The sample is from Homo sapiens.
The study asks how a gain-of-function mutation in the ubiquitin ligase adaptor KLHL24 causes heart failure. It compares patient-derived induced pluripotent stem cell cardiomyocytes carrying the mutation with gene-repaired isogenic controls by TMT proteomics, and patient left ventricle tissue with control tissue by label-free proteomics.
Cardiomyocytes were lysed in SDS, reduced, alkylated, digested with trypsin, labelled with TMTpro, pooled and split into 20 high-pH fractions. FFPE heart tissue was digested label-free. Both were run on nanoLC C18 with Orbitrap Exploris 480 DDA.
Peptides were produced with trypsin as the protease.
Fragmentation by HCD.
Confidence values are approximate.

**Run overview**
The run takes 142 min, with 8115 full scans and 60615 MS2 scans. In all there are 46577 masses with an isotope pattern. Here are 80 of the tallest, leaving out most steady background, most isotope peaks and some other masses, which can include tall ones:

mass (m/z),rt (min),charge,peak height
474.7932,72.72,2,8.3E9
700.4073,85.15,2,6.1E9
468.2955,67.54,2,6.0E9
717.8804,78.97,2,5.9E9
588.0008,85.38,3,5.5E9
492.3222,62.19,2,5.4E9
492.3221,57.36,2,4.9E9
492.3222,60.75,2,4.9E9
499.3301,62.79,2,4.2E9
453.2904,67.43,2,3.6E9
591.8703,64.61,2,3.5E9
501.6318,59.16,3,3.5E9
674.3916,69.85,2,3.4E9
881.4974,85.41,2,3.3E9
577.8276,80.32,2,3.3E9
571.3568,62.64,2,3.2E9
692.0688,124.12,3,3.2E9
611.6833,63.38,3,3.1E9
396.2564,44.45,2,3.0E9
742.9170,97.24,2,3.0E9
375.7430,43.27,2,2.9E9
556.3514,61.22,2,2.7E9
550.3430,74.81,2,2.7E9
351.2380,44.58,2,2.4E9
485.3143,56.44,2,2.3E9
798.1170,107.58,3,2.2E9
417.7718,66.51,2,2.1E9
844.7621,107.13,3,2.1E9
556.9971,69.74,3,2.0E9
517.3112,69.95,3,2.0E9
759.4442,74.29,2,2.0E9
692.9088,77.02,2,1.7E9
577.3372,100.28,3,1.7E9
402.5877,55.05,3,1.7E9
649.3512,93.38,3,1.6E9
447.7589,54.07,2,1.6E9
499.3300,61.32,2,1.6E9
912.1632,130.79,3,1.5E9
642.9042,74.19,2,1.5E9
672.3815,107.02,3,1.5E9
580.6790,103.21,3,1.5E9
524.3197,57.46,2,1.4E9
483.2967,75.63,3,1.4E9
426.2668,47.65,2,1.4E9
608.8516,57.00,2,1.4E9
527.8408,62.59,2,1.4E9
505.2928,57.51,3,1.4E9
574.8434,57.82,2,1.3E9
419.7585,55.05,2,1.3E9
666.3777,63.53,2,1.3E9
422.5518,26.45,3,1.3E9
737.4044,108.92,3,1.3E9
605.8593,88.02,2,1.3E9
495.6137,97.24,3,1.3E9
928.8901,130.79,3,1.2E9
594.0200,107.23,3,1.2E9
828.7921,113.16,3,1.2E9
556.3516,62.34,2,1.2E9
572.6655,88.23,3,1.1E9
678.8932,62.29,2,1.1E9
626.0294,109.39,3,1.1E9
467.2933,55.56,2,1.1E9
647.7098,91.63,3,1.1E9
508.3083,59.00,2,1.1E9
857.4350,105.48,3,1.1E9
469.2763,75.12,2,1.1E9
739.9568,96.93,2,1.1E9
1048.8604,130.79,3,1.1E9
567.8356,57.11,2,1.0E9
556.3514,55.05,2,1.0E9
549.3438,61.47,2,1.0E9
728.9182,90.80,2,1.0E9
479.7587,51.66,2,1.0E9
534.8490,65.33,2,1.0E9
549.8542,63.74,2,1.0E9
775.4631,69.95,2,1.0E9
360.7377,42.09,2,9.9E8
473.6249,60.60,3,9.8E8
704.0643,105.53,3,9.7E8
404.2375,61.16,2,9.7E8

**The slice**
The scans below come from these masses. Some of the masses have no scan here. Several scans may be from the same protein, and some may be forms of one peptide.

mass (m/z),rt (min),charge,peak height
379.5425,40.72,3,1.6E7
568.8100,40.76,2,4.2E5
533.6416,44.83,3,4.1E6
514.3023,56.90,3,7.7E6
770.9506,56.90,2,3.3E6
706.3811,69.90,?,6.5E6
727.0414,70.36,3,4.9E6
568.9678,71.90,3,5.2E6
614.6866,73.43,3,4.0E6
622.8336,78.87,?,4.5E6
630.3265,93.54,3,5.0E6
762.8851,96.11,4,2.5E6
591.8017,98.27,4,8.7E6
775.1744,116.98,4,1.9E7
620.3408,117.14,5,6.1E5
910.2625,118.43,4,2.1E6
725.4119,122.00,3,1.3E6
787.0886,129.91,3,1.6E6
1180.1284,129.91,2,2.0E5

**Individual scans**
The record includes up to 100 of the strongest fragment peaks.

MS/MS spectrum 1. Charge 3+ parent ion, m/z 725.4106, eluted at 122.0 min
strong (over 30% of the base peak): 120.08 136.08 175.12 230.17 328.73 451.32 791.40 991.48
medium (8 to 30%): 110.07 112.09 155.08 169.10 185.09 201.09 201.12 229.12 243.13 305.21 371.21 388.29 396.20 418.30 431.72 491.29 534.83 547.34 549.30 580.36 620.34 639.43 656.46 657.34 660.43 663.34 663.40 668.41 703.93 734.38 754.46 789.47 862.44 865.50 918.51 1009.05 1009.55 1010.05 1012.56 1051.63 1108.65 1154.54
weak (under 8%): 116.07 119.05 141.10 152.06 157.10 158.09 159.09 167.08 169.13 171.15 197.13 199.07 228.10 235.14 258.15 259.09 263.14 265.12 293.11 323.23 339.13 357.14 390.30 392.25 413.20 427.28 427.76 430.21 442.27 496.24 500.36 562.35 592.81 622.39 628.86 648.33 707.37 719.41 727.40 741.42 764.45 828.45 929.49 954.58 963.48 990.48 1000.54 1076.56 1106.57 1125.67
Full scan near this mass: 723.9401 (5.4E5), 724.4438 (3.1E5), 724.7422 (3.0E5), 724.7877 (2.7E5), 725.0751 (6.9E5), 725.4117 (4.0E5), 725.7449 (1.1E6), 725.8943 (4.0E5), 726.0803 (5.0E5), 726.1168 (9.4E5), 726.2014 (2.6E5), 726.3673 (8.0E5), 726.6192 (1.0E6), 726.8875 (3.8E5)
Top candidate: [+304.2071]-IELEEMGPSLDLVLRR, probability 0.99
Source protein: Ribosome production factor 2 homolog (RPF2, Q9H7B2)
Peak identities: 112.09 [imm R-17], 158.09 [y1-17], 175.12 [y1], 305.21 [cleaved tag], 328.73 [y5(2+)], 390.30 [a1], 413.20 [int. PSLD], 418.30 [b1], 427.28 [y3-17], 534.83 [y9(2+)], 547.34 [b2], 628.86 [y11(2+)], 639.43 [y5-17], 656.46 [y5], 660.43 [b3], 719.41 [parent-18(3+)], 754.46 [y6-17], 789.47 [b4], 918.51 [b5], 954.58 [y8-17], 1051.63 [y9-17], 1106.57 [b7], 1108.65 [y10-17], 1125.67 [y10]

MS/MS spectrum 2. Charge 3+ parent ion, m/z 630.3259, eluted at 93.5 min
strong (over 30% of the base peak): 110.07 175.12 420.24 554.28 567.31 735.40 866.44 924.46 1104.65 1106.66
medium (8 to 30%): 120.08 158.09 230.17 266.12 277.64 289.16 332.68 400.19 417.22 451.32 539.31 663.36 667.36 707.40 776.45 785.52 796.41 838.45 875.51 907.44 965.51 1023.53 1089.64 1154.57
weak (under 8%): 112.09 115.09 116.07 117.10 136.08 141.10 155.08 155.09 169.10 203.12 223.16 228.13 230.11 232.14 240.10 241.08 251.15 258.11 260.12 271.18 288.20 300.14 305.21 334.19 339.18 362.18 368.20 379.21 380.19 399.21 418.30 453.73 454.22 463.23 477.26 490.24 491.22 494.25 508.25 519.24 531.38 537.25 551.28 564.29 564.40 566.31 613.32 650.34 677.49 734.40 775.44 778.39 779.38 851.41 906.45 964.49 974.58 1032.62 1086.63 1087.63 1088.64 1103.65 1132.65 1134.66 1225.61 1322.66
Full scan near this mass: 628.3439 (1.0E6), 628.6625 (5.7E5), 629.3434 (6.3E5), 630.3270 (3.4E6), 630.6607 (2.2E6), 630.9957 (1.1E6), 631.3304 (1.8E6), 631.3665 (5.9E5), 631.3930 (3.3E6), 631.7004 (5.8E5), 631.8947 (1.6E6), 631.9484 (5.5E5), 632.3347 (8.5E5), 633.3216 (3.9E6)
Top candidate: [+304.2071]-DFPAMVQELHQGGR, probability 0.99
Source protein: Lysosomal alpha-glucosidase (GAA, P10253)
Peak identities: 110.07 [imm H], 112.09 [imm R-17], 120.08 [imm F], 141.10 [int. PA-28], 158.09 [y1-17], 169.10 [int. PA], 175.12 [y1], 223.16 [int. LH-28], 228.13 [int. VQ], 230.11 [int. QE-28], 232.14 [y2], 240.10 [int. QE-18], 251.15 [int. LH], 258.11 [int. QE], 266.12 [int. HQ], 277.64 [y5(2+)], 289.16 [y3], 300.14 [int. PAM], 305.21 [cleaved tag], 334.19 [y6(2+)], 362.18 [int. ELH-18], 379.21 [int. LHQ], 380.19 [int. ELH], 399.21 [y4-18], 400.19 [y4-17], 417.22 [y4], 420.24 [b1], 453.73 [y8-18(2+)], 454.22 [y8-17(2+)], 508.25 [int. QELH], 537.25 [y5-17], 539.31 [a2], 554.28 [y5], 567.31 [b2], 650.34 [y6-17], 667.36 [y6], 707.40 [a4], 735.40 [b4], 778.39 [y7-18], 779.38 [y7-17], 796.41 [y7], 838.45 [a5], 866.44 [b5], 906.45 [y8-18], 907.44 [y8-17], 924.46 [y8], 965.51 [b6], 1023.53 [y9], 1154.57 [y10], 1225.61 [y11], 1322.66 [y12]

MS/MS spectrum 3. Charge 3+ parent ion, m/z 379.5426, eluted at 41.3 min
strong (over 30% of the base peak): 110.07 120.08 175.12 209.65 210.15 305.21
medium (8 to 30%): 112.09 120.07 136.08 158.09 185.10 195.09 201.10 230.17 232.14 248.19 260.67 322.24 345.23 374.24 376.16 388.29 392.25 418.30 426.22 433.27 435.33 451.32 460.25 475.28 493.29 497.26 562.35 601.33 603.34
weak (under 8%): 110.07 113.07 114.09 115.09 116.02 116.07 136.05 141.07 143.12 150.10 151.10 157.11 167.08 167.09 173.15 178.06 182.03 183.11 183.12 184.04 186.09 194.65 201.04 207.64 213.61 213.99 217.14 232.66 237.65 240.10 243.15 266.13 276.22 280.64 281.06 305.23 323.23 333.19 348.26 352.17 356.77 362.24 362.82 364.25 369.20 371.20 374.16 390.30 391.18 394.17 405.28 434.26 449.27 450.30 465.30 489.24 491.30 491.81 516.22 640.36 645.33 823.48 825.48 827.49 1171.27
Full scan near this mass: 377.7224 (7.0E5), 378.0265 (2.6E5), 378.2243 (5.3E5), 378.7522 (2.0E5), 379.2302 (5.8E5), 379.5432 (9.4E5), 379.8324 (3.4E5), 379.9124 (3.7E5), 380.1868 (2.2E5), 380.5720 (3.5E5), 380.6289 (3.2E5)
Top candidate: [+304.2071]-STFAGHGR, probability 0.99
Source protein: Lysosomal alpha-glucosidase (GAA, P10253)
Peak identities: 110.07 [imm H], 112.09 [imm R-17], 120.08 [imm F], 157.11 [y1-18], 158.09 [y1-17], 175.12 [y1], 185.10 [y3(2+)], 213.61 [y4(2+)], 232.14 [y2], 266.13 [int. AGH], 305.21 [cleaved tag], 352.17 [y3-17], 364.25 [a1], 369.20 [y3], 392.25 [b1], 426.22 [y4], 465.30 [a2], 475.28 [b2-18], 493.29 [b2], 497.26 [y5], 640.36 [b3]

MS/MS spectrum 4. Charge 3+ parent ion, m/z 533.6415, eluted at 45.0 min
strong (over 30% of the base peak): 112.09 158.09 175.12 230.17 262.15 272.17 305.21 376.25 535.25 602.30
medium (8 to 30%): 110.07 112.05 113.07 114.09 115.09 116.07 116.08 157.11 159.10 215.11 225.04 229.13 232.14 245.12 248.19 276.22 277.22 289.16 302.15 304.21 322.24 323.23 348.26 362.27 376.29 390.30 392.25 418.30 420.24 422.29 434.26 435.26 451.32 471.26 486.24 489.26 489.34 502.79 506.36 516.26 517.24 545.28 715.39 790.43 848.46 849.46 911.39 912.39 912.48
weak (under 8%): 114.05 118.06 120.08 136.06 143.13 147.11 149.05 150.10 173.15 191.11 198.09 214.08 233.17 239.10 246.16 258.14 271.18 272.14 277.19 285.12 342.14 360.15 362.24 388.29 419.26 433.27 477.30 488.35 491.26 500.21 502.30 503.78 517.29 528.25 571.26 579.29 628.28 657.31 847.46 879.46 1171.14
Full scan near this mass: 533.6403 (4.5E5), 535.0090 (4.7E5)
Top candidate: unidentified

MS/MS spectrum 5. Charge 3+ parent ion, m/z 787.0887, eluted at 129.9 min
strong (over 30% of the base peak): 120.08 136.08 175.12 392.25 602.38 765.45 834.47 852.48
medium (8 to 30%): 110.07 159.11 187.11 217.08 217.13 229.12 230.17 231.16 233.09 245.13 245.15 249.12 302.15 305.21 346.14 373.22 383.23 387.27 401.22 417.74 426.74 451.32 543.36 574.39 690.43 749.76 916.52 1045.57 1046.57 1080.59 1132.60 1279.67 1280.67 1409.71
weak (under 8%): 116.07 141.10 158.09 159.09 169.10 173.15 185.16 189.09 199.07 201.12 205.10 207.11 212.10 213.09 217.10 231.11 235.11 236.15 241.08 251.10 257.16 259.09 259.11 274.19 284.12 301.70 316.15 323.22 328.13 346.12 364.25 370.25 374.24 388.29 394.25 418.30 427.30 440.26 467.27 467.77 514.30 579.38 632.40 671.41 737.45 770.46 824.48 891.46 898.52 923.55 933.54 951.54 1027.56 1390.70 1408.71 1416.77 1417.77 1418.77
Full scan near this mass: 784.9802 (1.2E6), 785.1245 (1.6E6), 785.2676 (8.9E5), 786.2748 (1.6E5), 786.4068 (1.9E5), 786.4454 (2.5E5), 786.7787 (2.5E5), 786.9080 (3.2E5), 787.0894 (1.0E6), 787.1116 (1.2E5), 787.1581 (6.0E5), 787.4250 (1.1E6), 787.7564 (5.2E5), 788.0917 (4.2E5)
Top candidate: [+304.2071]-SPLYSVEFSEEPFGVIVR, probability 0.99
Source protein: Lysosomal alpha-glucosidase (GAA, P10253)
Peak identities: 120.08 [imm F], 136.08 [imm Y], 158.09 [y1-17], 159.11 [int. SV-28], 169.10 [int. SV-18], 175.12 [y1], 187.11 [int. SV], 189.09 [int. SE-28], 199.07 [int. SE-18], 201.12 [int. VE-28], 205.10 [int. FG], 207.11 [int. FS-28], 217.08 [int. SE], 217.10 [int. FS-18], 217.13 [int. PF-28], 229.12 [int. VE], 233.09 [int. YS-18], 235.11 [int. FS], 241.08 [int. EE-18], 245.13 [int. PF], 251.10 [int. YS], 257.16 [y2-17], 259.09 [int. EE], 274.19 [y2], 302.15 [int. PFG], 305.21 [cleaved tag], 316.15 [int. SVE], 346.12 [int. SEE], 364.25 [a1], 370.25 [y3-17], 387.27 [y3], 392.25 [b1], 394.25 [y7(2+)], 401.22 [int. PFGV], 514.30 [int. PFGVI], 543.36 [y5], 574.39 [a3], 602.38 [b3], 690.43 [y6], 737.45 [a4], 765.45 [b4], 770.46 [y7-17], 824.48 [a5], 834.47 [b5-18], 852.48 [b5], 898.52 [y8-18], 916.52 [y8], 923.55 [a6], 933.54 [b6-18], 951.54 [b6], 1027.56 [y9-18], 1045.57 [y9], 1046.57 [y9 isotope], 1080.59 [b7], 1132.60 [y10], 1279.67 [y11], 1280.67 [y11 isotope], 1390.70 [y12-18], 1408.71 [y12], 1409.71 [y12 isotope]

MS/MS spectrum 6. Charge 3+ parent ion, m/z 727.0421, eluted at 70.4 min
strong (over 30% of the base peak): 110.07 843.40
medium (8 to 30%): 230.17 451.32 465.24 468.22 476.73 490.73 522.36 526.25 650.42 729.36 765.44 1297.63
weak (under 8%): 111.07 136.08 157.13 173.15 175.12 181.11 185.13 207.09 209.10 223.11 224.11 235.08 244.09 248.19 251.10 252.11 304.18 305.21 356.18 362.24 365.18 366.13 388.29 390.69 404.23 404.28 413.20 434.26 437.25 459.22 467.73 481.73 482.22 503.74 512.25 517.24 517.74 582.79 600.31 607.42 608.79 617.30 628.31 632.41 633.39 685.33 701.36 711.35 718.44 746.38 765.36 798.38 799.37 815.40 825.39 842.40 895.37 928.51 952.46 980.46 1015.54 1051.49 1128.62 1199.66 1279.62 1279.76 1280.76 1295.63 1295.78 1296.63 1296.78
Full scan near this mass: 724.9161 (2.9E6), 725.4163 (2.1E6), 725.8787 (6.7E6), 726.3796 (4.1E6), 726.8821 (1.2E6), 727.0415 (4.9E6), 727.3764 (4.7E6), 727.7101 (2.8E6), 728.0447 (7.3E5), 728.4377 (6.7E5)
Top candidate: [+304.2071]-C[+57.0215]YTNHALSYDQAK[+304.2071], probability 0.99
Source protein: Nuclease EXOG, mitochondrial (EXOG, Q9Y2C4)
Peak identities: 110.07 [imm H], 136.08 [imm Y], 157.13 [int. AL-28], 181.11 [int. HA-28], 185.13 [int. AL], 209.10 [int. HA], 223.11 [int. SY-28], 224.11 [int. NH-28], 244.09 [int. DQ], 251.10 [int. SY], 252.11 [int. NH], 305.21 [cleaved tag], 366.13 [int. SYD], 437.25 [a1], 451.32 [y1], 465.24 [b1], 481.73 [b5-18(2+)], 482.22 [b5-17(2+)], 490.73 [b5(2+)], 517.24 [b6-18(2+)], 517.74 [b6-17(2+)], 522.36 [y2], 526.25 [b6(2+)], 582.79 [b7(2+)], 600.31 [a2], 617.30 [b8-18(2+)], 628.31 [b2], 632.41 [y3-18], 633.39 [y3-17], 650.42 [y3], 701.36 [a3], 711.35 [b3-18], 729.36 [b3], 765.36 [b10(2+)], 765.44 [y4], 815.40 [a4], 825.39 [b4-18], 843.40 [b4], 928.51 [y5], 952.46 [a5], 980.46 [b5], 1015.54 [y6], 1051.49 [b6], 1128.62 [y7], 1199.66 [y8]

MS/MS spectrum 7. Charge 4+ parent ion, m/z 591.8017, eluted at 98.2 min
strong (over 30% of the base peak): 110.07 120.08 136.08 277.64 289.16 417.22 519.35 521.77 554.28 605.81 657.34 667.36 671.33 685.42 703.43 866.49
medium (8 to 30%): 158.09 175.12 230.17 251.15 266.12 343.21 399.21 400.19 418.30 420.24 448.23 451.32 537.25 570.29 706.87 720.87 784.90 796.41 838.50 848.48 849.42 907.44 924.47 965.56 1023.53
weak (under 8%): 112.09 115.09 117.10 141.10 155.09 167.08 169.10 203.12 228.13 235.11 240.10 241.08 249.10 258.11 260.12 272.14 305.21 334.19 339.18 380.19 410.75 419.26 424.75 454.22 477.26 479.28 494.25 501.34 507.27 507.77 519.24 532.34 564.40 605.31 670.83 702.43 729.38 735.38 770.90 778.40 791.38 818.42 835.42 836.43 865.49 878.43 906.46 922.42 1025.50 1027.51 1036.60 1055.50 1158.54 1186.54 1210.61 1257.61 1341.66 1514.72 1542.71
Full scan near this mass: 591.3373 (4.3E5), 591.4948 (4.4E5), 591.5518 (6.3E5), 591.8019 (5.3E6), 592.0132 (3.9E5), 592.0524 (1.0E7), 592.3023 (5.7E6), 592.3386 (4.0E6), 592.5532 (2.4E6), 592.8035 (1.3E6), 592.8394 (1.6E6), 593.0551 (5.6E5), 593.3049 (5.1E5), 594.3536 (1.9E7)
Compared with scan 2, this peptide measures about 475.22 Da heavier. Shared peaks include that scan's y4, y5, y5(2+), y6, y6(2+), y7, y8 and y9. Moved by the same mass: scan 2's b4 to 1210.61 (b8 here), b5 to 1341.66 (b9 here).
Top candidate: [+304.2071]-DGFRDFPAMVQELHQGGR, probability 0.99
Source protein: Lysosomal alpha-glucosidase (GAA, P10253)
Peak identities: 110.07 [imm H], 112.09 [imm R-17], 120.08 [imm F], 141.10 [int. PA-28], 158.09 [y1-17], 169.10 [int. PA], 175.12 [y1], 228.13 [int. VQ], 240.10 [int. QE-18], 251.15 [int. LH], 258.11 [int. QE], 266.12 [int. HQ], 272.14 [y3-17], 277.64 [y5(2+)], 289.16 [y3], 305.21 [cleaved tag], 334.19 [y6(2+)], 380.19 [int. ELH], 399.21 [y4-18], 400.19 [y4-17], 417.22 [y4], 420.24 [b1], 448.23 [b5(2+)], 454.22 [y8-17(2+)], 477.26 [b2], 521.77 [b6(2+)], 537.25 [y5-17], 554.28 [y5], 570.29 [b7(2+)], 605.81 [b8(2+)], 667.36 [y6], 671.33 [b9(2+)], 720.87 [b10(2+)], 778.40 [y7-18], 784.90 [b11(2+)], 796.41 [y7], 849.42 [b12(2+)], 878.43 [b5-17], 906.46 [y8-18], 907.44 [y8-17], 924.47 [y8], 1023.53 [y9], 1025.50 [b6-17], 1210.61 [b8], 1341.66 [b9]

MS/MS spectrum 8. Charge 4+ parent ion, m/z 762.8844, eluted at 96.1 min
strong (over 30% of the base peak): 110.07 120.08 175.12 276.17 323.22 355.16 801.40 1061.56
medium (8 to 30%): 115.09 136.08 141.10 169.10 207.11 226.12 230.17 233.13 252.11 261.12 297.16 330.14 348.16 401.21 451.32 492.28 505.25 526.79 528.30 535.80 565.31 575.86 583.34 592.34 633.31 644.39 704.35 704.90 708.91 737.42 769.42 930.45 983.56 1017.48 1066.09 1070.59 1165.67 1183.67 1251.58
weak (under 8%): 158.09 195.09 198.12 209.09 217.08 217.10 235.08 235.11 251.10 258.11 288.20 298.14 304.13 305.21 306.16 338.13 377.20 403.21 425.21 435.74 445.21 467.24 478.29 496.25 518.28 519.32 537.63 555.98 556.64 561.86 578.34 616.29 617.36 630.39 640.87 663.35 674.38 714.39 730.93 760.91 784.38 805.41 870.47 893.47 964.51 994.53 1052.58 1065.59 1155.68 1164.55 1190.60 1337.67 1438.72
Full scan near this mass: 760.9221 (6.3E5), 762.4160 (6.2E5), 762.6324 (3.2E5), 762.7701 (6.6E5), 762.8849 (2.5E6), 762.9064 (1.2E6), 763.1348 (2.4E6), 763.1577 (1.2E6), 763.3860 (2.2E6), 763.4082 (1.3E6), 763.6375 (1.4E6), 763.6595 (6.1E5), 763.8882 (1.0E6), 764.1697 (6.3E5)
Top candidate: [+304.2071]-NHNSLLSLPQEPYSFSEPAQQAMR, probability 0.99
Source protein: Lysosomal alpha-glucosidase (GAA, P10253)
Peak identities: 110.07 [imm H], 120.08 [imm F], 136.08 [imm Y], 141.10 [int. PA-28], 158.09 [y1-17], 169.10 [int. PA], 175.12 [y1], 198.12 [int. PQ-28], 207.11 [int. SF-28], 217.08 [int. SE], 217.10 [int. SF-18], 226.12 [int. PQ], 233.13 [int. PY-28], 235.11 [int. SF], 251.10 [int. YS], 252.11 [int. HN], 258.11 [int. QE], 261.12 [int. PY], 297.16 [int. PAQ], 298.14 [int. EPA], 305.21 [cleaved tag], 306.16 [y2], 330.14 [int. PYS-18], 348.16 [int. PYS], 355.16 [int. PQE], 377.20 [y3], 401.21 [y7(2+)], 425.21 [int. PAQQ], 435.74 [b5(2+)], 492.28 [b6(2+)], 496.25 [int. PAQQA], 505.25 [y4], 526.79 [b7-18(2+)], 535.80 [b7(2+)], 583.34 [b8-18(2+)], 592.34 [b8(2+)], 616.29 [y5-17], 633.31 [y5], 640.87 [b9(2+)], 704.35 [y6], 704.90 [b10(2+)], 760.91 [b11-17(2+)], 769.42 [b11(2+)], 784.38 [y7-17], 801.40 [y7], 870.47 [b5], 930.45 [y8], 983.56 [b6], 1017.48 [y9], 1052.58 [b7-18], 1070.59 [b7], 1155.68 [a8], 1164.55 [y10], 1165.67 [b8-18], 1183.67 [b8], 1251.58 [y11]

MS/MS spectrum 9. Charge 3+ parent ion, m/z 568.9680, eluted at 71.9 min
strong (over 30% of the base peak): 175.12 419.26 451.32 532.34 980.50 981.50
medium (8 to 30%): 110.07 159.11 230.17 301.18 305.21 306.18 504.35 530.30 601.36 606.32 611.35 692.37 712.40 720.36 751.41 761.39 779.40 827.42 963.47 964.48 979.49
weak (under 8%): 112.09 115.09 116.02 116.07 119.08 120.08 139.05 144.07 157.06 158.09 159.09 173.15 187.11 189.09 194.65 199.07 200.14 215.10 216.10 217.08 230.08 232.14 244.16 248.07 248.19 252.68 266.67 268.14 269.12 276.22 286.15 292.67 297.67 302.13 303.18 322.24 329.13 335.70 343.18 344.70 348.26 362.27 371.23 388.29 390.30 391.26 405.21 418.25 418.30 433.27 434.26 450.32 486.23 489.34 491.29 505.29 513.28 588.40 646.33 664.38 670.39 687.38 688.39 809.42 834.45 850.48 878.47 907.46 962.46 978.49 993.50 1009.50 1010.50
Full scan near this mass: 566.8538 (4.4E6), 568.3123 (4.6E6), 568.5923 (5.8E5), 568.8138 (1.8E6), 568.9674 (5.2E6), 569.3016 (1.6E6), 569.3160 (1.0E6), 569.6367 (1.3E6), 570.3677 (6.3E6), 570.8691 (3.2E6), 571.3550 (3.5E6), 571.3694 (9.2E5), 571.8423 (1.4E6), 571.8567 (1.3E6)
Top candidate: [+304.2071]-NIC[+57.0215]SVDTC[+57.0215]K[+304.2071], probability 0.99
Source protein: Nuclease EXOG, mitochondrial (EXOG, Q9Y2C4)
Peak identities: 297.67 [y2-17(2+)], 302.13 [int. SVD], 305.21 [cleaved tag], 306.18 [y2(2+)], 391.26 [a1], 405.21 [y4-18(2+)], 419.26 [b1], 451.32 [y1], 504.35 [a2], 532.34 [b2], 611.35 [y2], 664.38 [a3], 692.37 [b3], 712.40 [y3], 751.41 [a4], 761.39 [b4-18], 779.40 [b4], 809.42 [y4-18], 827.42 [y4], 850.48 [a5], 878.47 [b5], 993.50 [b6]

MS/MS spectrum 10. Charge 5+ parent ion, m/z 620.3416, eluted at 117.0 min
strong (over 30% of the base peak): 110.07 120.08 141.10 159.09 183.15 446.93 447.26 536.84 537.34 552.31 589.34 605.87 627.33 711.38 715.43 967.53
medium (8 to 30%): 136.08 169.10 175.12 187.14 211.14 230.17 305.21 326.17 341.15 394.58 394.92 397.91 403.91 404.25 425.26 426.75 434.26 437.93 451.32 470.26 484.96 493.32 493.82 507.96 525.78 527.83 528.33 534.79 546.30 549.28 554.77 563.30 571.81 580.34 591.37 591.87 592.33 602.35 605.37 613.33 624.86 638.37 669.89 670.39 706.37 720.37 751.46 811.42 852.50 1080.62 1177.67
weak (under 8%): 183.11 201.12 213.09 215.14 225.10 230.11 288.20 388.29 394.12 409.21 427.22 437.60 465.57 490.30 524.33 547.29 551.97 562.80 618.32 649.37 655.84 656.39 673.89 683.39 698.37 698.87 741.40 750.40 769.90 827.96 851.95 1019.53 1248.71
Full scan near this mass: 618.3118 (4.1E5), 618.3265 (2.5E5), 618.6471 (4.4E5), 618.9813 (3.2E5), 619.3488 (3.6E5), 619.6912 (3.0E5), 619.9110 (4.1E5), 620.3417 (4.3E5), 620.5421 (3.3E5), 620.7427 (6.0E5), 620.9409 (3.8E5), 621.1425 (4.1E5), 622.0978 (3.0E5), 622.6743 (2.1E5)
Top candidate: [+304.2071]-EPAIHSEGQWVTLPAPLDTINVHLR, probability 0.99
Source protein: Lysosomal alpha-glucosidase (GAA, P10253)
Peak identities: 110.07 [imm H], 159.09 [imm W], 175.12 [y1], 288.20 [y2], 305.21 [cleaved tag], 326.17 [int. PLD], 425.26 [y3], 426.75 [b5(2+)], 427.22 [int. PLDT], 434.26 [b1], 470.26 [b6(2+)], 524.33 [y4], 525.78 [b7-18(2+)], 534.79 [b7(2+)], 563.30 [b8(2+)], 589.34 [y10(2+)], 602.35 [b3], 618.32 [b9-18(2+)], 624.86 [y11(2+)], 627.33 [b9(2+)], 638.37 [y5], 715.43 [b4], 720.37 [b10(2+)], 751.46 [y6], 769.90 [b11(2+)], 811.42 [b12-18(2+)], 967.53 [y8], 1080.62 [y9], 1177.67 [y10], 1248.71 [y11]

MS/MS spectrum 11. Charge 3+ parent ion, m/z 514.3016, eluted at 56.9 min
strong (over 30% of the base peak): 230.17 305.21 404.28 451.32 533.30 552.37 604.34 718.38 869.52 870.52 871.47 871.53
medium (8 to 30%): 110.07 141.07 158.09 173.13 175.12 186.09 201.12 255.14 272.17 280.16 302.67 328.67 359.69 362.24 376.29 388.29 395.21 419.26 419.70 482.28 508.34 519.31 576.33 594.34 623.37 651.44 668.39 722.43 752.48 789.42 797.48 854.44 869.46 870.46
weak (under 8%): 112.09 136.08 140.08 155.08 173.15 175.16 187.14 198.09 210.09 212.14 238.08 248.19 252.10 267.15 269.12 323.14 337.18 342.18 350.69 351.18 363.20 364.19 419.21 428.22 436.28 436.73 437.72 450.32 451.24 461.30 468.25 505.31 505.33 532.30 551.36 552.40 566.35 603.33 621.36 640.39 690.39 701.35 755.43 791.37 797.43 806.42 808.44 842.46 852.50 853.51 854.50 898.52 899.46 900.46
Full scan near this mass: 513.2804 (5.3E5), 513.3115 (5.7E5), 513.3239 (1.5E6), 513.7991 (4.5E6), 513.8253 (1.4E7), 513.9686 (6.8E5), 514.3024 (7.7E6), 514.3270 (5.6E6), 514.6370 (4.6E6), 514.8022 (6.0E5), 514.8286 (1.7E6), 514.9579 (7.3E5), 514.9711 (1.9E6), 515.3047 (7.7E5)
Top candidate: [+304.2071]-GGNANATVTK[+304.2071], probability 0.99
Source protein: Ribosome production factor 2 homolog (RPF2, Q9H7B2)
Peak identities: 305.21 [cleaved tag], 362.24 [b1], 419.26 [b2], 451.32 [y1], 505.31 [a3], 533.30 [b3], 552.37 [y2], 604.34 [b4], 651.44 [y3], 690.39 [a5], 701.35 [b5-17], 718.38 [b5], 752.48 [y4], 789.42 [b6]

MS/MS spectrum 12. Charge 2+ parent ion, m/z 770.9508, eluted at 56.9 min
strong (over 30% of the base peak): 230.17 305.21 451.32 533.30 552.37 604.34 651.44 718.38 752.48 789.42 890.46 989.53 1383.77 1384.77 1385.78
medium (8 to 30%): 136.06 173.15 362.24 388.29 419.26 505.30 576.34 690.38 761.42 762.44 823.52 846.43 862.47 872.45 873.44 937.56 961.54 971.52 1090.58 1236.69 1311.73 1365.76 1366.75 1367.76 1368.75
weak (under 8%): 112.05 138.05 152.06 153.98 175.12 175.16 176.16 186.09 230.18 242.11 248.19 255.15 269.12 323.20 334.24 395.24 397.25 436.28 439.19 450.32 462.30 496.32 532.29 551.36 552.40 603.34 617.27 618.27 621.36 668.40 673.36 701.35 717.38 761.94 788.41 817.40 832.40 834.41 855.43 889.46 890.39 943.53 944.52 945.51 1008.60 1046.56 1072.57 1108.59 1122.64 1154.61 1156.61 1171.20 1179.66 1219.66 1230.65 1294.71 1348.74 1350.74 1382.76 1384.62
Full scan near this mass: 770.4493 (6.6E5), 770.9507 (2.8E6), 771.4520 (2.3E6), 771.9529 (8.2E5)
The same neutral mass as scan 11, in a different charge state and at about the same time. Shared peaks include that scan's b3, b4, b5, b6, y1, y2, y3 and y4.
Top candidate: [+304.2071]-GGNANATVTK[+304.2071], probability 0.99
Source protein: Ribosome production factor 2 homolog (RPF2, Q9H7B2)
Peak identities: 186.09 [int. NA], 305.21 [cleaved tag], 334.24 [a1], 362.24 [b1], 419.26 [b2], 451.32 [y1], 505.30 [a3], 533.30 [b3], 552.37 [y2], 576.34 [a4], 604.34 [b4], 651.44 [y3], 690.38 [a5], 701.35 [b5-17], 718.38 [b5], 752.48 [y4], 761.42 [a6], 761.94 [parent-18(2+)], 762.44 [parent-17(2+)], 789.42 [b6], 823.52 [y5], 862.47 [a7], 872.45 [b7-18], 873.44 [b7-17], 890.46 [b7], 937.56 [y6], 961.54 [a8], 971.52 [b8-18], 989.53 [b8], 1008.60 [y7], 1072.57 [b9-18], 1090.58 [b9], 1122.64 [y8], 1179.66 [y9]

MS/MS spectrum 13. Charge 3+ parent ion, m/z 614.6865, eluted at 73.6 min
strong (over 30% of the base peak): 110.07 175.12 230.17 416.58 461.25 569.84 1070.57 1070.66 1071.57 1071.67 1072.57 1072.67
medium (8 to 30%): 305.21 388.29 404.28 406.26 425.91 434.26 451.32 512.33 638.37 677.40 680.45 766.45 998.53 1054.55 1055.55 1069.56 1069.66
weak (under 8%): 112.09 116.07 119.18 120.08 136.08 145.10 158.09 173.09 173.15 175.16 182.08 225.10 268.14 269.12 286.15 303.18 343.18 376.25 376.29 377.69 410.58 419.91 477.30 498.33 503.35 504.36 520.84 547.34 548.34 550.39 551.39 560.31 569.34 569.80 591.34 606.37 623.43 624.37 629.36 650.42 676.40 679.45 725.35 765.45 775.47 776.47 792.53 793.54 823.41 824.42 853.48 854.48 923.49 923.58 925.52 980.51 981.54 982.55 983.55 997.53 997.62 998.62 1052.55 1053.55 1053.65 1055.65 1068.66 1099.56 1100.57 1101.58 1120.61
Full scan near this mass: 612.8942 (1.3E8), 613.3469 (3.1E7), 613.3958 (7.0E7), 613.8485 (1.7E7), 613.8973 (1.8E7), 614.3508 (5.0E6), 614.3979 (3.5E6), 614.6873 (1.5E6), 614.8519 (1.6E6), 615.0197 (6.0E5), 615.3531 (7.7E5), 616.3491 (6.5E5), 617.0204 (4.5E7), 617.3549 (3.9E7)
Top candidate: none found

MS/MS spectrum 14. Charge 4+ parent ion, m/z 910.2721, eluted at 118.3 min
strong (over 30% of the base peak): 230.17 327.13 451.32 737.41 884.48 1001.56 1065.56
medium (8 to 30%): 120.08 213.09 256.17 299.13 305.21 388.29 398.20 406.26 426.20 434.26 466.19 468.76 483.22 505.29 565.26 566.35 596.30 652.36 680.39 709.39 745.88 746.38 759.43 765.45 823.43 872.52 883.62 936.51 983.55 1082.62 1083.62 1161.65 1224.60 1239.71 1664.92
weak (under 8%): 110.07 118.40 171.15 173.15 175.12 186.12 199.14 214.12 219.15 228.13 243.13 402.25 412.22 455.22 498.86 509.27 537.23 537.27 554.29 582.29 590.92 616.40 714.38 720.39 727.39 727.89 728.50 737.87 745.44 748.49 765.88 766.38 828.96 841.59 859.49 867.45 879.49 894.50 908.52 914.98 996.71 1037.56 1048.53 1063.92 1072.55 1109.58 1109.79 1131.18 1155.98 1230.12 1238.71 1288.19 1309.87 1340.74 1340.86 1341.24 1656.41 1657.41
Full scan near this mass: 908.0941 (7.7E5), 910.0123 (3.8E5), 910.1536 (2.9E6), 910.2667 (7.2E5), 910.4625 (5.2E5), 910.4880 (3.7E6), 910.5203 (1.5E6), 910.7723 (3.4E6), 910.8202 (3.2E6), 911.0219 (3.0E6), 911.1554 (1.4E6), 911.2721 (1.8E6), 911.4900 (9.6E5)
Top candidate: no peptide assigned
A peptide near this m/z would explain some peaks: [+304.2071]-GM[+15.9949]SLNLEPDNVGVVVFGNDK[+304.2071], charge 3, m/z 910.15; its peaks: 451.32 [y1], 509.27 [b2], 566.35 [y2], 596.30 [b3], 680.39 [y3], 709.39 [b4], 737.41 [y4], 823.43 [b5], 884.48 [y5], 936.51 [b6], 983.55 [y6], 1065.56 [b7], 1082.62 [y7], 1238.71 [y9]

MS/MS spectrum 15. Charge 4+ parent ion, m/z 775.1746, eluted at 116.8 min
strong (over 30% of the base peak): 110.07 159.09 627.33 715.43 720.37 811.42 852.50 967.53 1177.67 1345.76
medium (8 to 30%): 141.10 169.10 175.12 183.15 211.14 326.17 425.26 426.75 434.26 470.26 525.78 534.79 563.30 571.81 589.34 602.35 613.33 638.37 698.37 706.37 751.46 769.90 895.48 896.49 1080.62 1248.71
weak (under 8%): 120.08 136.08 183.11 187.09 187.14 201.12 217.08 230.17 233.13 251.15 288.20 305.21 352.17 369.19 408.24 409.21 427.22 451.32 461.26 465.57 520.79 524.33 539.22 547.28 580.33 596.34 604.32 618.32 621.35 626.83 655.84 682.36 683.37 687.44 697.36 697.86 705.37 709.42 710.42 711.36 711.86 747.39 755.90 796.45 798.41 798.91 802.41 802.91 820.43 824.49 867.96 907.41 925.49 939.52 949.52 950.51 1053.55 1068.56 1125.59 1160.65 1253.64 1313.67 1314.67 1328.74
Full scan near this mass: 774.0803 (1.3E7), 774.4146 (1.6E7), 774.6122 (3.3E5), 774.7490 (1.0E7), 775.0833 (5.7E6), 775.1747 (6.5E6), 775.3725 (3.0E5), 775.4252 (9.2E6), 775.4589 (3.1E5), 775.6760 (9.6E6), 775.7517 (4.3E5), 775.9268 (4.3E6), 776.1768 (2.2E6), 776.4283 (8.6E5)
The same neutral mass as scan 10, in a different charge state and at about the same time. The peaks in common include that scan's y4, y5, y6, y8, y9, y10, y10(2+) and y11.
Top candidate: [+304.2071]-EPAIHSEGQWVTLPAPLDTINVHLR, probability 0.99
Source protein: Lysosomal alpha-glucosidase (GAA, P10253)
Peak identities: 110.07 [imm H], 141.10 [int. PA-28], 159.09 [imm W], 169.10 [int. PA], 175.12 [y1], 183.11 [int. VT-18], 183.15 [int. LP-28], 201.12 [int. VT], 211.14 [int. LP], 217.08 [int. SE], 251.15 [int. IH], 288.20 [y2], 305.21 [cleaved tag], 326.17 [int. PLD], 408.24 [y3-17], 425.26 [y3], 426.75 [b5(2+)], 427.22 [int. PLDT], 434.26 [b1], 461.26 [b6-18(2+)], 470.26 [b6(2+)], 524.33 [y4], 525.78 [b7-18(2+)], 534.79 [b7(2+)], 563.30 [b8(2+)], 580.33 [y10-18(2+)], 589.34 [y10(2+)], 602.35 [b3], 618.32 [b9-18(2+)], 621.35 [y5-17], 627.33 [b9(2+)], 638.37 [y5], 687.44 [a4], 711.36 [b10-18(2+)], 711.86 [b10-17(2+)], 715.43 [b4], 720.37 [b10(2+)], 751.46 [y6], 769.90 [b11(2+)], 811.42 [b12-18(2+)], 820.43 [b12(2+)], 867.96 [b13-18(2+)], 925.49 [b14(2+)], 939.52 [b6], 949.52 [y8-18], 950.51 [y8-17], 967.53 [y8], 1068.56 [b7], 1080.62 [y9], 1125.59 [b8], 1160.65 [y10-17], 1177.67 [y10], 1248.71 [y11], 1253.64 [b9], 1328.74 [y12-17], 1345.76 [y12]

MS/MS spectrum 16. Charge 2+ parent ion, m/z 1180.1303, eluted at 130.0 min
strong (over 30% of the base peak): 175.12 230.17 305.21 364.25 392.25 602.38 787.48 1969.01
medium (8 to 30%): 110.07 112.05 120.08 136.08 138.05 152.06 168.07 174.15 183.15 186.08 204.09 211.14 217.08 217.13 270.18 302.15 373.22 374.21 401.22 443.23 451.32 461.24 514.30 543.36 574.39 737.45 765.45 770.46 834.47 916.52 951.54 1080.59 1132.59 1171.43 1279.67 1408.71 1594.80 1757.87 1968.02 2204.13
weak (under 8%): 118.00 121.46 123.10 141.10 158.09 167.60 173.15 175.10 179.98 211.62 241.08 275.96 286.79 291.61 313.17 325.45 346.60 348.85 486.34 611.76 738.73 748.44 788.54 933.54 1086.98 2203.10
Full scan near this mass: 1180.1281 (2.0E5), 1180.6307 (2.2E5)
Same neutral mass as scan 5, at another charge and at about the same time. Recurring here: scan 5's b6, b7, y1, y5, y8, y10, y11 and y12.
Top candidate: [+304.2071]-SPLYSVEFSEEPFGVIVR, probability 0.99
Source protein: Lysosomal alpha-glucosidase (GAA, P10253)
Peak identities: 120.08 [imm F], 136.08 [imm Y], 158.09 [y1-17], 175.12 [y1], 183.15 [int. PL-28], 211.14 [int. PL], 217.08 [int. SE], 270.18 [int. GVI], 302.15 [int. PFG], 305.21 [cleaved tag], 364.25 [a1], 374.21 [int. PLY], 392.25 [b1], 401.22 [int. PFGV], 461.24 [int. PLYS], 486.34 [y4], 514.30 [int. PFGVI], 543.36 [y5], 574.39 [a3], 602.38 [b3], 737.45 [a4], 765.45 [b4], 770.46 [y7-17], 787.48 [y7], 834.47 [b5-18], 916.52 [y8], 933.54 [b6-18], 951.54 [b6], 1080.59 [b7], 1132.59 [y10], 1279.67 [y11], 1408.71 [y12], 1594.80 [y14], 1757.87 [y15], 1968.02 [y17]

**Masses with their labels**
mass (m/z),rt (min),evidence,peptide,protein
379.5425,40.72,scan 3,[+304.2071]-STFAGHGR,GAA
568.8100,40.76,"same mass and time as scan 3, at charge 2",[+304.2071]-STFAGHGR,GAA
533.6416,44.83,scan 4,unassigned,-
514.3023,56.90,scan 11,[+304.2071]-GGNANATVTK[+304.2071],RPF2
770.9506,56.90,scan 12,[+304.2071]-GGNANATVTK[+304.2071],RPF2
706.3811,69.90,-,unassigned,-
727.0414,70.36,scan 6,[+304.2071]-C[+57.0215]YTNHALSYDQAK[+304.2071],EXOG
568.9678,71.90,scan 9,[+304.2071]-NIC[+57.0215]SVDTC[+57.0215]K[+304.2071],EXOG
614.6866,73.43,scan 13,unassigned,-
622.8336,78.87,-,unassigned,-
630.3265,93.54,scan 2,[+304.2071]-DFPAMVQELHQGGR,GAA
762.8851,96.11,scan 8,[+304.2071]-NHNSLLSLPQEPYSFSEPAQQAMR,GAA
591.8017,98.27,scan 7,[+304.2071]-DGFRDFPAMVQELHQGGR,GAA
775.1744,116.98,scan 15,[+304.2071]-EPAIHSEGQWVTLPAPLDTINVHLR,GAA
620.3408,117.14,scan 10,[+304.2071]-EPAIHSEGQWVTLPAPLDTINVHLR,GAA
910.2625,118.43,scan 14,unassigned,-
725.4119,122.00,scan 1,[+304.2071]-IELEEMGPSLDLVLRR,RPF2
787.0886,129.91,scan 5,[+304.2071]-SPLYSVEFSEEPFGVIVR,GAA
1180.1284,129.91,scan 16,[+304.2071]-SPLYSVEFSEEPFGVIVR,GAA

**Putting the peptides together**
- Scans 1, 11 and 12: 2 peptides of Ribosome production factor 2 homolog (RPF2, Q9H7B2). These scans cover residues 38-47 and 212-227 of its 306 residues.
- Scans 2, 3, 5, 7, 8, 10, 15 and 16: 6 peptides of Lysosomal alpha-glucosidase (GAA, P10253). These scans cover residues 206-223, 419-436, 601-608, 673-696 and 795-819 of its 952 residues.
- Scans 6 and 9: 2 peptides of Nuclease EXOG, mitochondrial (EXOG, Q9Y2C4). These scans cover residues 76-88 and 292-300 of its 368 residues.